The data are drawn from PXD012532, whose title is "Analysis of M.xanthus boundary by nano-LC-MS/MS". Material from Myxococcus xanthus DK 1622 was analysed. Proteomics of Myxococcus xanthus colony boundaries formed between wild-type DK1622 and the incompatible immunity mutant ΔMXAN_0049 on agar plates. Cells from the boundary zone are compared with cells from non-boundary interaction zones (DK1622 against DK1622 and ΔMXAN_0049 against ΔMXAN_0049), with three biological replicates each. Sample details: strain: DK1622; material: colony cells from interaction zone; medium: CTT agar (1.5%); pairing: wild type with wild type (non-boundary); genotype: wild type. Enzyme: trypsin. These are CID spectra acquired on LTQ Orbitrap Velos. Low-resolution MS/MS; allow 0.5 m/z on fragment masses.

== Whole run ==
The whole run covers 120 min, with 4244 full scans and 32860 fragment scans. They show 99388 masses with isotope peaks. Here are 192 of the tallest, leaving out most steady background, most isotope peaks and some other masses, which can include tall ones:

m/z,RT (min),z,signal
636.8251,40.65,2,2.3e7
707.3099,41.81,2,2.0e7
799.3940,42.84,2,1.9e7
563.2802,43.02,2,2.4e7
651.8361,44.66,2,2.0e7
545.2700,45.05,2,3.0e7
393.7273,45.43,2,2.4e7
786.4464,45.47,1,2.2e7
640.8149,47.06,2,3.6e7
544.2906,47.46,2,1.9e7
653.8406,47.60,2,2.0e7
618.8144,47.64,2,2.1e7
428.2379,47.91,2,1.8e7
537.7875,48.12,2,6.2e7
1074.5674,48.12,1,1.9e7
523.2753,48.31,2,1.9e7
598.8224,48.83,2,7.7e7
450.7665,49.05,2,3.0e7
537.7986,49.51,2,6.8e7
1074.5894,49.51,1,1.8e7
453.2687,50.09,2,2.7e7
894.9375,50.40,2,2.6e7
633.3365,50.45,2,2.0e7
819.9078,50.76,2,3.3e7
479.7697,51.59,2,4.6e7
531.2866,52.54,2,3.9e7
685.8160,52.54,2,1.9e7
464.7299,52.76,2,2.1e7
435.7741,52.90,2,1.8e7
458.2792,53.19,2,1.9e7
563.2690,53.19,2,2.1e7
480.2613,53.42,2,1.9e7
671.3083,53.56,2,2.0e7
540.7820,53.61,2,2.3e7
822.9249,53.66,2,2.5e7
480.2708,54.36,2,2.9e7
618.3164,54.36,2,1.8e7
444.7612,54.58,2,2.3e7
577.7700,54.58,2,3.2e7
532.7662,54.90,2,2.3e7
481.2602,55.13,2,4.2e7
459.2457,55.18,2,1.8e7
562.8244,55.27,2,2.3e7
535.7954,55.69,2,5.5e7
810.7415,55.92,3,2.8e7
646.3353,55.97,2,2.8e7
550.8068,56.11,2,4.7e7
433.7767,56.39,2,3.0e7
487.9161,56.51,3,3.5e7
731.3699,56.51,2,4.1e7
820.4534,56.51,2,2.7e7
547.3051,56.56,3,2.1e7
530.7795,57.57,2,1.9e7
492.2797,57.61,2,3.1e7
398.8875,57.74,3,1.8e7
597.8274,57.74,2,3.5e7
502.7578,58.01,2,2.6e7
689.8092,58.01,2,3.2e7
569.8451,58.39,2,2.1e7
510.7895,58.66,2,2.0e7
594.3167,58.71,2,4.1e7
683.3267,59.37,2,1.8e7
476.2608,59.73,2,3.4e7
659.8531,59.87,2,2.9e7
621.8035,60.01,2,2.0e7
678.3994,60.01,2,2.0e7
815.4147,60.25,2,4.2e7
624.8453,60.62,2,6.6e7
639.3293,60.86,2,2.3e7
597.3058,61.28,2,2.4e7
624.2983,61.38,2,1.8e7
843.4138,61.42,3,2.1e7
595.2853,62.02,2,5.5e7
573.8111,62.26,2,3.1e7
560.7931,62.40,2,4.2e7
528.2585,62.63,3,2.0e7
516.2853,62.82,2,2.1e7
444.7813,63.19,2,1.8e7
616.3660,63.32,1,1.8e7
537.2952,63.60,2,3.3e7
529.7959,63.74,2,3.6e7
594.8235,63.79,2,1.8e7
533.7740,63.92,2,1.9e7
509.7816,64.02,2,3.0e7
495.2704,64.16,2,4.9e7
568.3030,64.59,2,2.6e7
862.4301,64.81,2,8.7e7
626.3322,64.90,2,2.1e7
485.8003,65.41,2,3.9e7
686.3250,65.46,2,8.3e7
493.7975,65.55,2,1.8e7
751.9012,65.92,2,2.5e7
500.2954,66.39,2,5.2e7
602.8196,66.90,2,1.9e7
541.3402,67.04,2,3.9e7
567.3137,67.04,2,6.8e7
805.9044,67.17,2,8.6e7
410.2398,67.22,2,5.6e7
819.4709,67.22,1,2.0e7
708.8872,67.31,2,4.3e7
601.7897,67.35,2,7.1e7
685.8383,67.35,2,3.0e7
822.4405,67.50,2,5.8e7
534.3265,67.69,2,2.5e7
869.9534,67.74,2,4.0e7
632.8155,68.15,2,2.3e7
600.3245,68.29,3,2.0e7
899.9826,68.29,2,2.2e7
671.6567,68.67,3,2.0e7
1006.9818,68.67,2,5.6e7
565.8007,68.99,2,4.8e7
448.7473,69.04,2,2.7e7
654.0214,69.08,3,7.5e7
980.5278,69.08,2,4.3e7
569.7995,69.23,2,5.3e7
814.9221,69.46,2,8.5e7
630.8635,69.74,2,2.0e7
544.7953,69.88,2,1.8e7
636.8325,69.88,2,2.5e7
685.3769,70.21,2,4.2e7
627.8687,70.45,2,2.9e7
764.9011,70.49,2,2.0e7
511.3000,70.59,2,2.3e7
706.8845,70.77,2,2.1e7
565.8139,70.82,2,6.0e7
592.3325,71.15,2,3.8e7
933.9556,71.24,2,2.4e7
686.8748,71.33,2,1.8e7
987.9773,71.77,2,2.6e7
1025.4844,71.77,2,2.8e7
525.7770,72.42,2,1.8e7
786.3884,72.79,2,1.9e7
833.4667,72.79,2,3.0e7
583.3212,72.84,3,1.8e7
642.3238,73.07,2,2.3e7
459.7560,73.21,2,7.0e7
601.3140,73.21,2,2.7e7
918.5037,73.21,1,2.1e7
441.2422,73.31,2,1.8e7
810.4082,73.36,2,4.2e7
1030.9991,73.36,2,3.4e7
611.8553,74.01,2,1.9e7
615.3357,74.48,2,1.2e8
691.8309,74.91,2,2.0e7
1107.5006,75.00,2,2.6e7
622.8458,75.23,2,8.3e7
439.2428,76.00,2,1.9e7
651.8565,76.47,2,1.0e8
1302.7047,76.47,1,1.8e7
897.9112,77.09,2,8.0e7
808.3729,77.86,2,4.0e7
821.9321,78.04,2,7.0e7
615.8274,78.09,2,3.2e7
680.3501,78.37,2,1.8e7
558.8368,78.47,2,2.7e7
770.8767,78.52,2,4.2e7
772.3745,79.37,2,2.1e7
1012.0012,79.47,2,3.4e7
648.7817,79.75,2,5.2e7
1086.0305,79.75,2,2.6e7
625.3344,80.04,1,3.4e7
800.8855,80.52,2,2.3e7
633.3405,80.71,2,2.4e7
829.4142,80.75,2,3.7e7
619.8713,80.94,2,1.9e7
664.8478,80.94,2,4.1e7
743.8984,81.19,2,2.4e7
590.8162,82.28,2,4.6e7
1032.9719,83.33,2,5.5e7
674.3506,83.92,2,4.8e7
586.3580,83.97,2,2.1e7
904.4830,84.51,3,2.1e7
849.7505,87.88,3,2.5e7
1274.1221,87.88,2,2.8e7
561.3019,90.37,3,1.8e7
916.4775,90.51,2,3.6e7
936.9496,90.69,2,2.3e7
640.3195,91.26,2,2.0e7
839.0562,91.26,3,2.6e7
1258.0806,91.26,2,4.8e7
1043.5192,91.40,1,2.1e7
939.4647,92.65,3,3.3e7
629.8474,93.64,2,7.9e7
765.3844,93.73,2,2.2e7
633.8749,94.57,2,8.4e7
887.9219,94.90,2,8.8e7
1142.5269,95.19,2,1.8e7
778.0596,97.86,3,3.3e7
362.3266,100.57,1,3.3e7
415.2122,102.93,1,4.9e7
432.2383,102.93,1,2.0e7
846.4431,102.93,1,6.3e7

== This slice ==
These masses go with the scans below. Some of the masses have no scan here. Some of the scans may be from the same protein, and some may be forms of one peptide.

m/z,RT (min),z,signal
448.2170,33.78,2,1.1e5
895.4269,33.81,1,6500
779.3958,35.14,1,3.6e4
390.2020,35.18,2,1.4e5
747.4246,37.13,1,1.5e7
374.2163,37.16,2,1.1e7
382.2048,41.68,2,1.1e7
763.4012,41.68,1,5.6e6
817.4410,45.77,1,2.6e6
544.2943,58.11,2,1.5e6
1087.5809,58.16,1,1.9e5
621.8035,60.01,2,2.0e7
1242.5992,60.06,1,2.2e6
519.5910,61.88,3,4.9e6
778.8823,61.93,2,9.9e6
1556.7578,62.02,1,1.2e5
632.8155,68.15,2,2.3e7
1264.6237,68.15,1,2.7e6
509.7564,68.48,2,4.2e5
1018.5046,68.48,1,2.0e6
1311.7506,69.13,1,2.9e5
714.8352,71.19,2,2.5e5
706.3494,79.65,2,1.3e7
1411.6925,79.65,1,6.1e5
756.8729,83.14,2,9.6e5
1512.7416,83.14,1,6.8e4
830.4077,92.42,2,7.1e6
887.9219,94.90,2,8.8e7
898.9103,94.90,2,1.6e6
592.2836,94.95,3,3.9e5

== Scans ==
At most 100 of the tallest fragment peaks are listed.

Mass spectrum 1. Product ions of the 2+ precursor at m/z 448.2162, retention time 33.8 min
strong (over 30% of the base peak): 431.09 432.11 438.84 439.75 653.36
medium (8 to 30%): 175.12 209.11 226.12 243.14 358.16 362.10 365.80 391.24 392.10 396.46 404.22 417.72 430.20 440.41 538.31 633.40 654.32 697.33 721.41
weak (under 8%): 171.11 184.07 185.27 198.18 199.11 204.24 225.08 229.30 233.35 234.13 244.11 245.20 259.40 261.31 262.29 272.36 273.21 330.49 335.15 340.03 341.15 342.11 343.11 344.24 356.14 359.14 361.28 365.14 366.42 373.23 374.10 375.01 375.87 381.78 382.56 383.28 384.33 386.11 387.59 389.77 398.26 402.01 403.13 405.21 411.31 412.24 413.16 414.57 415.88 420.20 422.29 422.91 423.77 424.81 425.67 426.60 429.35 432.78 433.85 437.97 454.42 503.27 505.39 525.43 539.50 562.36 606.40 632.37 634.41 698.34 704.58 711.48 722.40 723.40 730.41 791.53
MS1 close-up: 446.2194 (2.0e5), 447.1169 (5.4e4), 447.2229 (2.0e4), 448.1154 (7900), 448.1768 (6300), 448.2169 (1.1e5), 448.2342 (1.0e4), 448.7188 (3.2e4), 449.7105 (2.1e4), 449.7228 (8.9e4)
Fragment ions:
| m/z | ion |
|---|---|
| 175.12 | y1 |
| 391.24 | y3 |
| 538.31 | y4 |
| 653.36 | y5 |
| 243.14 | b2 |
| 358.16 | b3 |
| 606.40 | b5 |
| 721.41 | b6 |
| 373.23 | y3-H2O |
| 226.12 | b2-NH3 |
| 341.15 | b3-NH3 |
| 438.84 | prec-H2O++ |
| 359.14 | b3 isotope |
| 539.50 | y4 isotope |
| 654.32 | y5 isotope |
Putative peptide: NKDFTDR
Est. probability: 90%
Other possibilities: none
From: Alkyl hydroperoxide reductase C (ahpC, Q1DC07)

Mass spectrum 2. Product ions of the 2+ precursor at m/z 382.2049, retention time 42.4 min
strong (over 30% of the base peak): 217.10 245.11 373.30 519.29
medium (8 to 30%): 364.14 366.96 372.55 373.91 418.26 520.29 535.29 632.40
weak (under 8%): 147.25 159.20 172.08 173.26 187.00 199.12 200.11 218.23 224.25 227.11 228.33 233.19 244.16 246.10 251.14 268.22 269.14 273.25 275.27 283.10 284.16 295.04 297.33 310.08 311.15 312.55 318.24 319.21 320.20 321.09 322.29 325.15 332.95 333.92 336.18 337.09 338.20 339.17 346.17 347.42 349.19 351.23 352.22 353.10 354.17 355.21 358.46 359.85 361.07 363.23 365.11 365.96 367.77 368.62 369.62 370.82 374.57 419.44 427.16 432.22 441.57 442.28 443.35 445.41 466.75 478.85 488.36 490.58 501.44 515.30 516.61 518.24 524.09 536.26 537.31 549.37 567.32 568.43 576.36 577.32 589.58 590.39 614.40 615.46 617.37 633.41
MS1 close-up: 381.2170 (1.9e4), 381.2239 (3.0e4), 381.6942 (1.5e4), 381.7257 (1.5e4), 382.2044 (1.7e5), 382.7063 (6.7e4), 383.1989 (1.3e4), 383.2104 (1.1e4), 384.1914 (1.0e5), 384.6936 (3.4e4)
Fragment ions:
| m/z | ion |
|---|---|
| 319.21 | y3 |
| 418.26 | y4 |
| 519.29 | y5 |
| 632.40 | y6 |
| 245.11 | b2 |
| 346.17 | b3 |
| 445.41 | b4 |
| 227.11 | b2-H2O |
| 217.10 | a2 |
| 373.30 | prec-H2O++ |
| 419.44 | y4 isotope |
| 520.29 | y5 isotope |
| 633.41 | y6 isotope |
Putative peptide: MLTVGDK
Est. probability: 98%
Other possibilities: none
From: Alkyl hydroperoxide reductase C (ahpC, Q1DC07)

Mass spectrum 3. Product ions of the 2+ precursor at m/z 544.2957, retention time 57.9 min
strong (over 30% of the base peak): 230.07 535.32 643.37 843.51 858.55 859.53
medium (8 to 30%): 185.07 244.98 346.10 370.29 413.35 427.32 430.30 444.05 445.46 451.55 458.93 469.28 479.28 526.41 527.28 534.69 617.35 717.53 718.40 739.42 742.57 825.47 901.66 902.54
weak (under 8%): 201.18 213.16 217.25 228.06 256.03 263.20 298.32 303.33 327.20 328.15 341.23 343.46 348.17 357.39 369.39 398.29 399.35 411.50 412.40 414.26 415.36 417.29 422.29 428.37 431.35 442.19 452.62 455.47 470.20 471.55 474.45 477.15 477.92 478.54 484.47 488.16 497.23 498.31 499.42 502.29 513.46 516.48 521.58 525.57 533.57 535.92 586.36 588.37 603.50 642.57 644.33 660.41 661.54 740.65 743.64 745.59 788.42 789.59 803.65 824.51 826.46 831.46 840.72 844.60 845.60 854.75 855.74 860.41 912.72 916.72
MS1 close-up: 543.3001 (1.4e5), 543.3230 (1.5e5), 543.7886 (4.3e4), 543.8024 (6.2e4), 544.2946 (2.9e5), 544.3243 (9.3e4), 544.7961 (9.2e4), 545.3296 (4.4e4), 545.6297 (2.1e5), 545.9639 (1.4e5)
Relative to scan 2, this peptide measures about 324.18 Da heavier. Recurring here: that scan's b2, b3 and b4. Moved by the same mass: that scan's y3 to 643.37 (y6 here), y4 to 742.57 (y7 here), y5 to 843.51 (y8 here).
Fragment ions:
| m/z | ion |
|---|---|
| 230.07 | y2 |
| 586.36 | y5 |
| 643.37 | y6 |
| 742.57 | y7 |
| 843.51 | y8 |
| 244.98 | b2 |
| 346.10 | b3 |
| 445.46 | b4 |
| 502.29 | b5 |
| 617.35 | b6 |
| 858.55 | b8 |
| 825.47 | y8-H2O |
| 427.32 | b4-H2O |
| 217.25 | a2 |
| 417.29 | a4 |
| 535.32 | prec-H2O++ |
| 428.37 | b4-H2O isotope |
| 644.33 | y6 isotope |
| 743.64 | y7 isotope |
| 844.60 | y8 isotope |
| 859.53 | b8 isotope |
Putative peptide: MLTVGDKIPN
Est. probability: 99%
Other possibilities: none
From: Alkyl hydroperoxide reductase C (ahpC, Q1DC07)

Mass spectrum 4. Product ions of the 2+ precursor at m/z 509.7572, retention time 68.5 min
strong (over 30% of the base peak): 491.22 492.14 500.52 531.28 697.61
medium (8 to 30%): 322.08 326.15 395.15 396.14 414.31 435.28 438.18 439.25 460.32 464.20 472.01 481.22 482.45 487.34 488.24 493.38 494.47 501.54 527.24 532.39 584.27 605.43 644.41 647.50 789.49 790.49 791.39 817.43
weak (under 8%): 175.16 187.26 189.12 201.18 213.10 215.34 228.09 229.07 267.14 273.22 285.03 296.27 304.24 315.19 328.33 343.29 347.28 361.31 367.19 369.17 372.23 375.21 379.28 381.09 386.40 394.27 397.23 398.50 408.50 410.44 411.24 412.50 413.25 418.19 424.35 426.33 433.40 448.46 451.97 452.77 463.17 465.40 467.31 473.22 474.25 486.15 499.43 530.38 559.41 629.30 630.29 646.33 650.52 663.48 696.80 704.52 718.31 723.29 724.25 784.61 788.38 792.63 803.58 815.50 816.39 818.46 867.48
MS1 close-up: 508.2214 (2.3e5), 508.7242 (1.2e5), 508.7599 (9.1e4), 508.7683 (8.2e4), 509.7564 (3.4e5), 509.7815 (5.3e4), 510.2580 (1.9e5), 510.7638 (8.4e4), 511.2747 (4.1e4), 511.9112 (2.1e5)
Fragment ions:
| m/z | ion |
|---|---|
| 322.08 | y3 |
| 435.28 | y4 |
| 492.14 | y5 |
| 605.43 | y6 |
| 315.19 | b3 |
| 414.31 | b4 |
| 527.24 | b5 |
| 584.27 | b6 |
| 697.61 | b7 |
| 474.25 | y5-H2O |
| 396.14 | b4-H2O |
| 867.48 | b9-H2O |
| 500.52 | prec-H2O++ |
Putative peptide: DAQVLGLSTD
Est. probability: 99%
Other possibilities: none
From: Alkyl hydroperoxide reductase C (ahpC, Q1DC07)

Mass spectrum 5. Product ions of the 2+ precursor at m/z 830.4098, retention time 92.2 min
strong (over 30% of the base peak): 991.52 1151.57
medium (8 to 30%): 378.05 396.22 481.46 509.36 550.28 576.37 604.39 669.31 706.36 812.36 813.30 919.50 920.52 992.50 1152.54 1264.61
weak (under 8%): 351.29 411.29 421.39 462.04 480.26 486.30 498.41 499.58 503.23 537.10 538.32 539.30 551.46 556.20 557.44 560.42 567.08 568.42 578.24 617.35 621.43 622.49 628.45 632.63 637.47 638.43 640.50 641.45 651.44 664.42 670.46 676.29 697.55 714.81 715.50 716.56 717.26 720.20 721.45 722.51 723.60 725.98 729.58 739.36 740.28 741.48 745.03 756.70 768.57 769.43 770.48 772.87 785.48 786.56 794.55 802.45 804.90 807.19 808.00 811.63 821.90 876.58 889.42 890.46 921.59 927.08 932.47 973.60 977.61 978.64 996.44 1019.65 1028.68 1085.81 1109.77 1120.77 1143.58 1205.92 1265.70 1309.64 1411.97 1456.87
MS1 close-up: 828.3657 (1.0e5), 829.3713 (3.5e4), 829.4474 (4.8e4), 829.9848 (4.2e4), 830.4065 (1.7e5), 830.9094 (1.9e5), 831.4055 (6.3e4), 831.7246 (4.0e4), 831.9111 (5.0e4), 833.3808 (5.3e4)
Fragment ions:
| m/z | ion |
|---|---|
| 351.29 | y3 |
| 480.26 | y4 |
| 664.42 | y6 |
| 991.52 | y9 |
| 1151.57 | y10 |
| 576.37 | y10++ |
| 1264.61 | y11 |
| 706.36 | y12++ |
| 396.22 | b3 |
| 509.36 | b4 |
| 669.31 | b5 |
| 996.44 | b8 |
| 1309.64 | b11 |
| 973.60 | y9-H2O |
| 481.46 | a4 |
| 670.46 | b5 isotope |
| 992.50 | y9 isotope |
| 1152.54 | y10 isotope |
| 1265.70 | y11 isotope |
Putative peptide: FTFIC[Carbamidomethyl]PTEIAEFGK
Est. probability: 99%
Other possibilities: none
From: Alkyl hydroperoxide reductase C (ahpC, Q1DC07)

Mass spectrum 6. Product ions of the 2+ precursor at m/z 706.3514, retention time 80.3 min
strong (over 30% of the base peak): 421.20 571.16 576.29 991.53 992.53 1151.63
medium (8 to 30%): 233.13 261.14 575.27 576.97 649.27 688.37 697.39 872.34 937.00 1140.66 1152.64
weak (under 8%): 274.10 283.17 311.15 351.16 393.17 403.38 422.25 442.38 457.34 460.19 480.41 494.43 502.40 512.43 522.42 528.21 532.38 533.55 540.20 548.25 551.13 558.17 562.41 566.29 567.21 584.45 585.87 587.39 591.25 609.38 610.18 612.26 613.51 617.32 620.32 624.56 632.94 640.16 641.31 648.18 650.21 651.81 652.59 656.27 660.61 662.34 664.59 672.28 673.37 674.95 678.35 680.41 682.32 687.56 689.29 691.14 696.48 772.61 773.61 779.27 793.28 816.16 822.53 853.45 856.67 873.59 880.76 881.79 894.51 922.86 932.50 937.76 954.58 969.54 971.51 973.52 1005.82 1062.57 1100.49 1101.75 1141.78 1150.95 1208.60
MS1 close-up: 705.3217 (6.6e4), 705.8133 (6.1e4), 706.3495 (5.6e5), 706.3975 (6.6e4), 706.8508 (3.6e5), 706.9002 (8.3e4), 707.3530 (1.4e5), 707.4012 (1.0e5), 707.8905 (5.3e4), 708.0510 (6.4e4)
Compared with scan 5, the neutral mass is about 248.12 Da lighter. The peaks in common include that scan's y3, y9, y10 and y10++. Shifted by that mass: scan 5's b4 to 261.14 (b2 here), b5 to 421.20 (b3 here).
Fragment ions:
| m/z | ion |
|---|---|
| 351.16 | y3 |
| 894.51 | y8 |
| 991.53 | y9 |
| 1151.63 | y10 |
| 576.29 | y10++ |
| 261.14 | b2 |
| 421.20 | b3 |
| 932.50 | b8 |
| 1208.60 | b10 |
| 973.52 | y9-H2O |
| 233.13 | a2 |
| 393.17 | a3 |
| 697.39 | prec-H2O++ |
| 422.25 | b3 isotope |
| 992.53 | y9 isotope |
| 1152.64 | y10 isotope |
Putative peptide: FIC[Carbamidomethyl]PTEIAEFGK
Est. probability: 99%
Other possibilities: none
From: Alkyl hydroperoxide reductase C (ahpC, Q1DC07)

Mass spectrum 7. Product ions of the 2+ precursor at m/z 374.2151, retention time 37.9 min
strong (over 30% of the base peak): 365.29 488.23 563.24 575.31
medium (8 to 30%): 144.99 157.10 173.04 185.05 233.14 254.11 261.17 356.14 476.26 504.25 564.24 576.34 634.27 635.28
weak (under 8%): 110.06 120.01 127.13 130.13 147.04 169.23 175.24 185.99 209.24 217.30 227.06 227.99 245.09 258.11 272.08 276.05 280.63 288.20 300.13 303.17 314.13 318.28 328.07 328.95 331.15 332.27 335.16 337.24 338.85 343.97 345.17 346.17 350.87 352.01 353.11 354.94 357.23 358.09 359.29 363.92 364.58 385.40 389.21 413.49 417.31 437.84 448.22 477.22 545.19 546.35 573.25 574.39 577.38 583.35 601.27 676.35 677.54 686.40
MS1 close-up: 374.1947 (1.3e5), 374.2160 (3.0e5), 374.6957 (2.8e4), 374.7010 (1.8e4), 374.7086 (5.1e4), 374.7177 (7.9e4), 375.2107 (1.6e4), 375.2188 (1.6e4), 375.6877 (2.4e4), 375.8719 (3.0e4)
Fragment ions:
| m/z | ion |
|---|---|
| 147.04 | y1 |
| 276.05 | y2 |
| 389.21 | y3 |
| 476.26 | y4 |
| 575.31 | y5 |
| 288.20 | y5++ |
| 676.35 | y6 |
| 338.85 | y6++ |
| 173.04 | b2 |
| 254.11 | b3-H2O |
| 144.99 | a2 |
| 365.29 | prec-H2O++ |
| 477.22 | y4 isotope |
| 576.34 | y5 isotope |
| 677.54 | y6 isotope |
Putative peptide: ATVSLEK
Est. probability: 99%
Other possibilities: none
From: Alkyl hydroperoxide reductase C (ahpC, Q1DC07)

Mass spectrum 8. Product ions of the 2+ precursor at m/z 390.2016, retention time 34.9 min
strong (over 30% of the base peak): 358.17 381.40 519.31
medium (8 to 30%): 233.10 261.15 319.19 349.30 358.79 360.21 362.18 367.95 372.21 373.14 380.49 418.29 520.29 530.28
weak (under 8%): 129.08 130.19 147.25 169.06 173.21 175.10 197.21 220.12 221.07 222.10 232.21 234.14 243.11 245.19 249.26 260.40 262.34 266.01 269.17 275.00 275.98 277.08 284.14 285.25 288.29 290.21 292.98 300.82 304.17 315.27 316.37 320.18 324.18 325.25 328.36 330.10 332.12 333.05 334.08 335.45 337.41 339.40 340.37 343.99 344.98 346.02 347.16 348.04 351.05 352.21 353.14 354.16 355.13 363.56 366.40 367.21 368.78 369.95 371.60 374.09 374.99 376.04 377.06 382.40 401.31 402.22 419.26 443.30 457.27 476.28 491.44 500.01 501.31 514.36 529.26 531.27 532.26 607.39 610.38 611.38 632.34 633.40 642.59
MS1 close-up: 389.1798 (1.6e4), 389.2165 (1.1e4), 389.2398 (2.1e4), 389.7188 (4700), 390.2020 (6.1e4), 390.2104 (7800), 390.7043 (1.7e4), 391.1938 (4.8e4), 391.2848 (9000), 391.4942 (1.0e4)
Relative to scan 2, this peptide measures about 15.99 Da heavier. Shared peaks include scan 2's y3, y4, y5 and y6. Moved by the same mass: scan 2's b2 to 261.15, b3 to 362.18.
Fragment ions:
| m/z | ion |
|---|---|
| 319.19 | y3 |
| 418.29 | y4 |
| 519.31 | y5 |
| 632.34 | y6 |
| 261.15 | b2 |
| 362.18 | b3 |
| 443.30 | b4-H2O |
| 233.10 | a2 |
| 381.40 | prec-H2O++ |
| 419.26 | y4 isotope |
| 520.29 | y5 isotope |
Putative peptide: M[Oxidation]LTVGDK
Est. probability: 98%
Other possibilities: none
From: Alkyl hydroperoxide reductase C (ahpC, Q1DC07)

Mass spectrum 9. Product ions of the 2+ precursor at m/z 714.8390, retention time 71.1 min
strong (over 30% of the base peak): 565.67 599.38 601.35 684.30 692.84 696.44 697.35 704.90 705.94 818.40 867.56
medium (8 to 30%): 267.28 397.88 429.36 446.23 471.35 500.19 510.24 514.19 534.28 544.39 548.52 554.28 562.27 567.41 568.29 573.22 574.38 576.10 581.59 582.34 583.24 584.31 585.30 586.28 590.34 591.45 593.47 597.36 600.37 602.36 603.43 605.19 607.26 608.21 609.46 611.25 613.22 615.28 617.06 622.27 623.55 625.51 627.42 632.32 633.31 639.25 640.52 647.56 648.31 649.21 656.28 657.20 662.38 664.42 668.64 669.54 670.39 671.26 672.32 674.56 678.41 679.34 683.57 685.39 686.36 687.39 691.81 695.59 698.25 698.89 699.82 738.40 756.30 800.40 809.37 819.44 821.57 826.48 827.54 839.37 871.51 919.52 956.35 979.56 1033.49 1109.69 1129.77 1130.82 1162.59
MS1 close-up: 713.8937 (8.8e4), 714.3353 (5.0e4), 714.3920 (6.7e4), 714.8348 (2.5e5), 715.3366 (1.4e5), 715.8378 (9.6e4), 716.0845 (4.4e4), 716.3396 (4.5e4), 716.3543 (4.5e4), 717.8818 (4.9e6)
Fragment ions:
| m/z | ion |
|---|---|
| 267.28 | y2 |
| 510.24 | y4 |
| 611.25 | y5 |
| 839.37 | y7 |
| 590.34 | b5 |
| 818.40 | b7 |
| 919.52 | b8 |
| 1033.49 | b9 |
| 1162.59 | b10 |
| 573.22 | b5-NH3 |
| 687.39 | b6-H2O |
| 800.40 | b7-H2O |
| 562.27 | a5 |
| 705.94 | prec-H2O++ |
| 819.44 | b7 isotope |
Putative peptide: GKEFQDITNETF
Est. probability: 99%
Other possibilities: none
From: Alkyl hydroperoxide reductase C (ahpC, Q1DC07)

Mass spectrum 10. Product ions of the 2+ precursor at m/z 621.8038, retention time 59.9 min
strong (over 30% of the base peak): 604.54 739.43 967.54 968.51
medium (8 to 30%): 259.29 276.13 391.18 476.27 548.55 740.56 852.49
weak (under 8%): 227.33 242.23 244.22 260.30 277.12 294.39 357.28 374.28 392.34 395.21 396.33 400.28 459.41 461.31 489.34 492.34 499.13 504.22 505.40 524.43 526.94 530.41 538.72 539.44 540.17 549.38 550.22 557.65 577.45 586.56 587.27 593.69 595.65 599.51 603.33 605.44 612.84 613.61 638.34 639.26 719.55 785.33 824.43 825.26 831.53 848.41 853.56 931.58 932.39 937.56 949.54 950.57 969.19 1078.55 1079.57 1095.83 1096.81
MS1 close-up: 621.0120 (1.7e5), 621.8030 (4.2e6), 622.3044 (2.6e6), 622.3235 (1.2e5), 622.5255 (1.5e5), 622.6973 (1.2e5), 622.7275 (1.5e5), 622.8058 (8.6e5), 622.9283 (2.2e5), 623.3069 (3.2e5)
Fragment ions:
| m/z | ion |
|---|---|
| 395.21 | y3 |
| 524.43 | y4 |
| 638.34 | y5 |
| 739.43 | y6 |
| 852.49 | y7 |
| 967.54 | y8 |
| 548.55 | y9++ |
| 276.13 | b2 |
| 391.18 | b3 |
| 504.22 | b4 |
| 259.29 | b2-NH3 |
| 587.27 | b5-H2O |
| 476.27 | a4 |
| 612.84 | prec-H2O++ |
| 392.34 | b3 isotope |
| 505.40 | b4 isotope |
| 639.26 | y5 isotope |
| 740.56 | y6 isotope |
| 853.56 | y7 isotope |
| 968.51 | y8 isotope |
Putative peptide: FQDITNETFK
Est. probability: 99%
Other possibilities: none
From: Alkyl hydroperoxide reductase C (ahpC, Q1DC07)

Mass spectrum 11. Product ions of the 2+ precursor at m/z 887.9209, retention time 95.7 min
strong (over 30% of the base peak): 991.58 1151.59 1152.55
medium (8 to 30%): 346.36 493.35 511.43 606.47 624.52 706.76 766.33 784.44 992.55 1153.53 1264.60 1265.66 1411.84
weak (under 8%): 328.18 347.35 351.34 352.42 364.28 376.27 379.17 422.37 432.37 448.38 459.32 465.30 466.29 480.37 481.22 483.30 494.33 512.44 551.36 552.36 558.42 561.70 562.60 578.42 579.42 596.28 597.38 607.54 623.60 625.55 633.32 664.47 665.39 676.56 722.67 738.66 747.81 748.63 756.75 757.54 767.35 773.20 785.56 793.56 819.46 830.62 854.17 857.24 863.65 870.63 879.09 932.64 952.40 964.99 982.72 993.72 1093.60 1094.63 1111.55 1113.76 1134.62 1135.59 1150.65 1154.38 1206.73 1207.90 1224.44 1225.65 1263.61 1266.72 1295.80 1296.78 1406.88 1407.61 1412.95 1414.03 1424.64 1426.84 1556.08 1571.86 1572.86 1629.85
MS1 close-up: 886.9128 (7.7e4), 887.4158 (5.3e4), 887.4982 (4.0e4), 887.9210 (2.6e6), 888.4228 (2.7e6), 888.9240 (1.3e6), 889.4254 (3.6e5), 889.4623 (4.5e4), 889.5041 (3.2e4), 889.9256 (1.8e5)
Against scan 5, this peptide measures about 115.02 Da heavier. Recurring here: scan 5's y3, y4, y6, y9, y10, y11 and y12++. Shifted by that mass: that scan's b3 to 511.43 (b4 here), b4 to 624.52 (b5 here), b5 to 784.44 (b6 here), b8 to 1111.55 (b9 here), b11 to 1424.64 (b12 here).
Fragment ions:
| m/z | ion |
|---|---|
| 351.34 | y3 |
| 480.37 | y4 |
| 551.36 | y5 |
| 664.47 | y6 |
| 991.58 | y9 |
| 1151.59 | y10 |
| 1264.60 | y11 |
| 1411.84 | y12 |
| 706.76 | y12++ |
| 364.28 | b3 |
| 511.43 | b4 |
| 624.52 | b5 |
| 784.44 | b6 |
| 1111.55 | b9 |
| 1295.80 | b11 |
| 1424.64 | b12 |
| 1571.86 | b13 |
| 346.36 | b3-H2O |
| 493.35 | b4-H2O |
| 606.47 | b5-H2O |
| 766.33 | b6-H2O |
| 596.28 | a5 |
| 352.42 | y3 isotope |
| 512.44 | b4 isotope |
| 607.54 | b5-H2O isotope |
| 625.55 | b5 isotope |
| 665.39 | y6 isotope |
| 767.35 | b6-H2O isotope |
| 785.56 | b6 isotope |
| 992.55 | y9 isotope |
| 1152.55 | y10 isotope |
| 1265.66 | y11 isotope |
| 1296.78 | b11 isotope |
| 1412.95 | y12 isotope |
| 1572.86 | b13 isotope |
Putative peptide: DFTFIC[Carbamidomethyl]PTEIAEFGK
Est. probability: 99%
Other possibilities: none
From: Alkyl hydroperoxide reductase C (ahpC, Q1DC07)

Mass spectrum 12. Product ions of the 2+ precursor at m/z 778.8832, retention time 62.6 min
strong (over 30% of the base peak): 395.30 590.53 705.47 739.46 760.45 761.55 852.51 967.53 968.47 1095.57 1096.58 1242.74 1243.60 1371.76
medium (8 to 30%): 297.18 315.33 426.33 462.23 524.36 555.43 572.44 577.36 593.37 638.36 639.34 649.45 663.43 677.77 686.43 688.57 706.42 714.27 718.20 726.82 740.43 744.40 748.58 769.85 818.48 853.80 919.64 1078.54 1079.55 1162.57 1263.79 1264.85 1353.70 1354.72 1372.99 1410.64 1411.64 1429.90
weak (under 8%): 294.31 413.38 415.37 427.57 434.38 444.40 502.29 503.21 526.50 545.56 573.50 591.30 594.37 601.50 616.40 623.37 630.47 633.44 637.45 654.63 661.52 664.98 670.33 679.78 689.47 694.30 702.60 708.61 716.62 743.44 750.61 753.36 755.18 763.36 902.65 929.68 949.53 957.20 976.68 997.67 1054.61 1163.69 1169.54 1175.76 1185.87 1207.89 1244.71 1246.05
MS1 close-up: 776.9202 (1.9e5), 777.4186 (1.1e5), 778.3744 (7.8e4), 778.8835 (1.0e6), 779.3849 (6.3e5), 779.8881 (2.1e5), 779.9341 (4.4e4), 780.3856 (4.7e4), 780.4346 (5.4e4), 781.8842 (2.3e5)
Relative to scan 9, the neutral mass is about 128.09 Da heavier. Recurring here: that scan's b5, b7, b8 and b10. Shifted by that mass: scan 9's y2 to 395.30 (y3 here), y4 to 638.36 (y5 here), y5 to 739.46 (y6 here), y7 to 967.53 (y8 here).
Fragment ions:
| m/z | ion |
|---|---|
| 294.31 | y2 |
| 395.30 | y3 |
| 524.36 | y4 |
| 638.36 | y5 |
| 739.46 | y6 |
| 852.51 | y7 |
| 967.53 | y8 |
| 1095.57 | y9 |
| 1242.74 | y10 |
| 1371.76 | y11 |
| 686.43 | y11++ |
| 750.61 | y12++ |
| 315.33 | b3 |
| 462.23 | b4 |
| 590.53 | b5 |
| 705.47 | b6 |
| 818.48 | b7 |
| 919.64 | b8 |
| 1162.57 | b10 |
| 1263.79 | b11 |
| 1410.64 | b12 |
| 949.53 | y8-H2O |
| 1078.54 | y9-NH3 |
| 1353.70 | y11-H2O |
| 297.18 | b3-H2O |
| 444.40 | b4-H2O |
| 572.44 | b5-H2O |
| 434.38 | a4 |
| 769.85 | prec-H2O++ |
| 706.42 | b6 isotope |
| 740.43 | y6 isotope |
| 968.47 | y8 isotope |
| 1079.55 | y9-NH3 isotope |
| 1096.58 | y9 isotope |
| 1163.69 | b10 isotope |
| 1243.60 | y10 isotope |
| 1264.85 | b11 isotope |
| 1411.64 | b12 isotope |
Putative peptide: GKEFQDITNETFK
Est. probability: 99%
Other possibilities: none
From: Alkyl hydroperoxide reductase C (ahpC, Q1DC07)

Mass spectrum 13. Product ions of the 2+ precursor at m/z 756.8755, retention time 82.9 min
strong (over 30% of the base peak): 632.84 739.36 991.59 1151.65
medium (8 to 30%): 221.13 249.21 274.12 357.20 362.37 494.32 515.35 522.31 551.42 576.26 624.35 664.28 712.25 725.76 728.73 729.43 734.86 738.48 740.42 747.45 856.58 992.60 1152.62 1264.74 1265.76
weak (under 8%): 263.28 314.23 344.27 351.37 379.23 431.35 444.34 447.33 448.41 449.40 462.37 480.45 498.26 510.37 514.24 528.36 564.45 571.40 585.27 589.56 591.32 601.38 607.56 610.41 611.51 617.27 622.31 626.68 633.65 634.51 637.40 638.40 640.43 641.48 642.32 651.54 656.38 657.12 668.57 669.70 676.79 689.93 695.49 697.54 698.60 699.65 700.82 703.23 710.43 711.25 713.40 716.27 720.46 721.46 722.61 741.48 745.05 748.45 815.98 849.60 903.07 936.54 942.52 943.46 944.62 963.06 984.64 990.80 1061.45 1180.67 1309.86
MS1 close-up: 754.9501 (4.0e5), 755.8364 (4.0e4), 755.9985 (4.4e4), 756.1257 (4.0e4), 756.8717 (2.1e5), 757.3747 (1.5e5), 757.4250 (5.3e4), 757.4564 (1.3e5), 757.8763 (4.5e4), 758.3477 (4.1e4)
Compared with scan 6, this peptide measures about 101.05 Da heavier. Recurring here: scan 6's y3, y9, y10 and y10++. Shifted by that mass: that scan's b2 to 362.37 (b3 here), b3 to 522.31 (b4 here).
Fragment ions:
| m/z | ion |
|---|---|
| 351.37 | y3 |
| 480.45 | y4 |
| 551.42 | y5 |
| 991.59 | y9 |
| 1151.65 | y10 |
| 576.26 | y10++ |
| 1264.74 | y11 |
| 632.84 | y11++ |
| 249.21 | b2 |
| 362.37 | b3 |
| 522.31 | b4 |
| 720.46 | b6 |
| 849.60 | b7 |
| 462.37 | y4-H2O |
| 344.27 | b3-H2O |
| 601.38 | b5-H2O |
| 221.13 | a2 |
| 494.32 | a4 |
| 591.32 | a5 |
| 992.60 | y9 isotope |
| 1152.62 | y10 isotope |
| 1265.76 | y11 isotope |
Putative peptide: TFIC[Carbamidomethyl]PTEIAEFGK
Est. probability: 99%
Other possibilities: none
From: Alkyl hydroperoxide reductase C (ahpC, Q1DC07)

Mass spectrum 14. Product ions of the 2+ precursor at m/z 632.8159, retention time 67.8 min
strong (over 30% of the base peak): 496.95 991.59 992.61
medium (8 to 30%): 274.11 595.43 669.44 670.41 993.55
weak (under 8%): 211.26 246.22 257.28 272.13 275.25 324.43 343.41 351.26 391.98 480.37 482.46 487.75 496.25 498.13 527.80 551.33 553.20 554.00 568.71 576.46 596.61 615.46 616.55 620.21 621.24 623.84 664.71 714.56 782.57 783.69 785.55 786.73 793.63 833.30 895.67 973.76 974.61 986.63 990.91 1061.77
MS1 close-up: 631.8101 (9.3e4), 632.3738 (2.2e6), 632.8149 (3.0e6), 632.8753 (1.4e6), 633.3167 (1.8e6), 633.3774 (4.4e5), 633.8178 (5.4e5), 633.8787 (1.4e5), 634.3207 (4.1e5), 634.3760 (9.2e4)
Relative to scan 6, this peptide measures about 147.07 Da lighter. The peaks in common include scan 6's y9 and y10++. Shifted by that mass: scan 6's b3 to 274.11 (b2 here).
Fragment ions:
| m/z | ion |
|---|---|
| 480.37 | y4 |
| 551.33 | y5 |
| 793.63 | y7 |
| 991.59 | y9 |
| 496.25 | y9++ |
| 576.46 | y10++ |
| 274.11 | b2 |
| 246.22 | a2 |
| 623.84 | prec-H2O++ |
| 992.61 | y9 isotope |
Putative peptide: IC[Carbamidomethyl]PTEIAEFGK
Est. probability: 99%
Other possibilities: none
From: Alkyl hydroperoxide reductase C (ahpC, Q1DC07)

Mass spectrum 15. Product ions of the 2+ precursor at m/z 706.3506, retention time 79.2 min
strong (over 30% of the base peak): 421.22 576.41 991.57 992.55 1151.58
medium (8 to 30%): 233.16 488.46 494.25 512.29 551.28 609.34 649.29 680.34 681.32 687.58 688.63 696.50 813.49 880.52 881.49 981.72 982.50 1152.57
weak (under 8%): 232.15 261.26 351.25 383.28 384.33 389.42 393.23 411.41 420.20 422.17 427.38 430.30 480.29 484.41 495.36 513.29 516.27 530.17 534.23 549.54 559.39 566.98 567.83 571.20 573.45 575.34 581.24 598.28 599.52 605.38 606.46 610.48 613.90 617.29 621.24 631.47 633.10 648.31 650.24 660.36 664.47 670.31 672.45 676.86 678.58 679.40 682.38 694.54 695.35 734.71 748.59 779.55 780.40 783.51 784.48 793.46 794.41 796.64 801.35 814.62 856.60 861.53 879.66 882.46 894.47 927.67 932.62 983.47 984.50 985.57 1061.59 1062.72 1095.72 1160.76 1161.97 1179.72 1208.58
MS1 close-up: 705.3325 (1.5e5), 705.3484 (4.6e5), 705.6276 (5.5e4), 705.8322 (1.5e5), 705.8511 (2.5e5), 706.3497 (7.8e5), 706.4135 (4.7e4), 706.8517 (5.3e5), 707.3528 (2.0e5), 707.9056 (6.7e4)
The same precursor as scan 6. The peaks in common include scan 6's b3, b8, b10, y3, y8, y9, y10 and y10++.
Fragment ions:
| m/z | ion |
|---|---|
| 351.25 | y3 |
| 480.29 | y4 |
| 551.28 | y5 |
| 664.47 | y6 |
| 793.46 | y7 |
| 894.47 | y8 |
| 991.57 | y9 |
| 1151.58 | y10 |
| 576.41 | y10++ |
| 261.26 | b2 |
| 421.22 | b3 |
| 861.53 | b7 |
| 932.62 | b8 |
| 1061.59 | b9 |
| 1208.58 | b10 |
| 534.23 | y5-NH3 |
| 233.16 | a2 |
| 393.23 | a3 |
| 422.17 | b3 isotope |
| 992.55 | y9 isotope |
| 1062.72 | b9 isotope |
| 1152.57 | y10 isotope |
Putative peptide: FIC[Carbamidomethyl]PTEIAEFGK
Est. probability: 99%
Other possibilities: none
From: Alkyl hydroperoxide reductase C (ahpC, Q1DC07)

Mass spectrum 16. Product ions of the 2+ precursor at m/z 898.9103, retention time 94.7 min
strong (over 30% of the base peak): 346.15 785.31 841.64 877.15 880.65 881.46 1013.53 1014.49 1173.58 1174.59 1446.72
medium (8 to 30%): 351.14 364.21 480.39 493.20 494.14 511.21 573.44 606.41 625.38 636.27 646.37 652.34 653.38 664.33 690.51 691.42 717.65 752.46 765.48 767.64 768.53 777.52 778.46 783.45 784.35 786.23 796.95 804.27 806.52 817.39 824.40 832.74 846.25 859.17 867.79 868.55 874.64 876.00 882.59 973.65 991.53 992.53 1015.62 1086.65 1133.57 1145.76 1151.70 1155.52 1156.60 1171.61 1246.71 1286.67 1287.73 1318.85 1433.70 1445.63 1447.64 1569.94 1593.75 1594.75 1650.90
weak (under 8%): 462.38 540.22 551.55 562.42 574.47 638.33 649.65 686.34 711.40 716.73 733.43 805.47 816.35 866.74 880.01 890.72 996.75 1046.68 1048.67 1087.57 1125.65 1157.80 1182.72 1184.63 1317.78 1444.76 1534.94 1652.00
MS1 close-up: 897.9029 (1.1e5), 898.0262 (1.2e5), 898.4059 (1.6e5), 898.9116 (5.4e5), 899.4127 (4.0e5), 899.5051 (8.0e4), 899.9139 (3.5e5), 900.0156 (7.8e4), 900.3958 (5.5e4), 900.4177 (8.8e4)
Compared with scan 11, the neutral mass is about 21.98 Da heavier. Recurring here: that scan's b3, b4, b6, y3, y4 and y6. Shifted by that mass: that scan's b9 to 1133.57, b11 to 1317.78, b12 to 1446.72, b13 to 1593.75, y9 to 1013.53.
Fragment ions:
| m/z | ion |
|---|---|
| 351.14 | y3 |
| 480.39 | y4 |
| 664.33 | y6 |
| 1013.53 | y9 |
| 1173.58 | y10 |
| 1286.67 | y11 |
| 1433.70 | y12 |
| 717.65 | y12++ |
| 841.64 | y14++ |
| 364.21 | b3 |
| 511.21 | b4 |
| 784.35 | b6 |
| 881.46 | b7 |
| 1133.57 | b9 |
| 1246.71 | b10 |
| 1317.78 | b11 |
| 1446.72 | b12 |
| 1593.75 | b13 |
| 1650.90 | b14 |
| 462.38 | y4-H2O |
| 646.37 | y6-H2O |
| 1155.52 | y10-H2O |
| 346.15 | b3-H2O |
| 493.20 | b4-H2O |
| 606.41 | b5-H2O |
| 494.14 | b4-H2O isotope |
| 882.59 | b7 isotope |
| 1014.49 | y9 isotope |
| 1174.59 | y10 isotope |
| 1287.73 | y11 isotope |
| 1318.85 | b11 isotope |
| 1447.64 | b12 isotope |
| 1594.75 | b13 isotope |
| 1652.00 | b14 isotope |
Putative peptide: DFTFIC[Carbamidomethyl]PTEIAEFGK + a sodium ion in place of a proton (+21.982 Da) (site open)
Est. probability: 90%
Other possibilities: none
From: Alkyl hydroperoxide reductase C (ahpC, Q1DC07)

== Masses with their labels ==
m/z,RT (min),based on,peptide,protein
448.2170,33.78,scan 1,NKDFTDR,ahpC
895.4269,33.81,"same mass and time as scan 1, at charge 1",NKDFTDR,ahpC
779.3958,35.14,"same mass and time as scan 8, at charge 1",M[Oxidation]LTVGDK,ahpC
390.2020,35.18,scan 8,M[Oxidation]LTVGDK,ahpC
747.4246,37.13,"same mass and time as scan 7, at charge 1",ATVSLEK,ahpC
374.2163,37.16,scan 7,ATVSLEK,ahpC
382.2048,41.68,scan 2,MLTVGDK,ahpC
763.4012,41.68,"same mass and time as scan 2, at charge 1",MLTVGDK,ahpC
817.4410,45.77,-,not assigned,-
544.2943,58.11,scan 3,MLTVGDKIPN,ahpC
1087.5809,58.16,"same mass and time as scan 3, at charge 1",MLTVGDKIPN,ahpC
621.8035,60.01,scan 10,FQDITNETFK,ahpC
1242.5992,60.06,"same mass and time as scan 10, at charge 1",FQDITNETFK,ahpC
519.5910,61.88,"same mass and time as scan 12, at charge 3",GKEFQDITNETFK,ahpC
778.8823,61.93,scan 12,GKEFQDITNETFK,ahpC
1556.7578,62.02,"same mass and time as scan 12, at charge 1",GKEFQDITNETFK,ahpC
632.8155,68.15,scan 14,IC[Carbamidomethyl]PTEIAEFGK,ahpC
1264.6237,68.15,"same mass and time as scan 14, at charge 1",IC[Carbamidomethyl]PTEIAEFGK,ahpC
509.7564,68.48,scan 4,DAQVLGLSTD,ahpC
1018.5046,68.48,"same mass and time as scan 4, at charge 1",DAQVLGLSTD,ahpC
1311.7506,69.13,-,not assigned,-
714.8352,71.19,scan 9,GKEFQDITNETF,ahpC
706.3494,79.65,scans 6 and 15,FIC[Carbamidomethyl]PTEIAEFGK,ahpC
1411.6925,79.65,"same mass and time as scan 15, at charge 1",FIC[Carbamidomethyl]PTEIAEFGK,ahpC
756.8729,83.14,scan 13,TFIC[Carbamidomethyl]PTEIAEFGK,ahpC
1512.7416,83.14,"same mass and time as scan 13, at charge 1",TFIC[Carbamidomethyl]PTEIAEFGK,ahpC
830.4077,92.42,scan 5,FTFIC[Carbamidomethyl]PTEIAEFGK,ahpC
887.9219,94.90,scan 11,DFTFIC[Carbamidomethyl]PTEIAEFGK,ahpC
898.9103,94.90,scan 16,"DFTFIC[Carbamidomethyl]PTEIAEFGK and a sodium ion in place of a proton (+21.982 Da), position not fixed by the fragments",ahpC
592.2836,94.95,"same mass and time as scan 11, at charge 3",DFTFIC[Carbamidomethyl]PTEIAEFGK,ahpC

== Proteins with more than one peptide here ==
- Scans 1, 2, 3, 4, 5, 6, 7, 8, 9, 10, 11, 12, 13, 14, 15 and 16: 13 peptides of Alkyl hydroperoxide reductase C (ahpC, Q1DC07). These scans cover residues 1-10, 15-34, 46-60 and 62-78 of its 184 residues.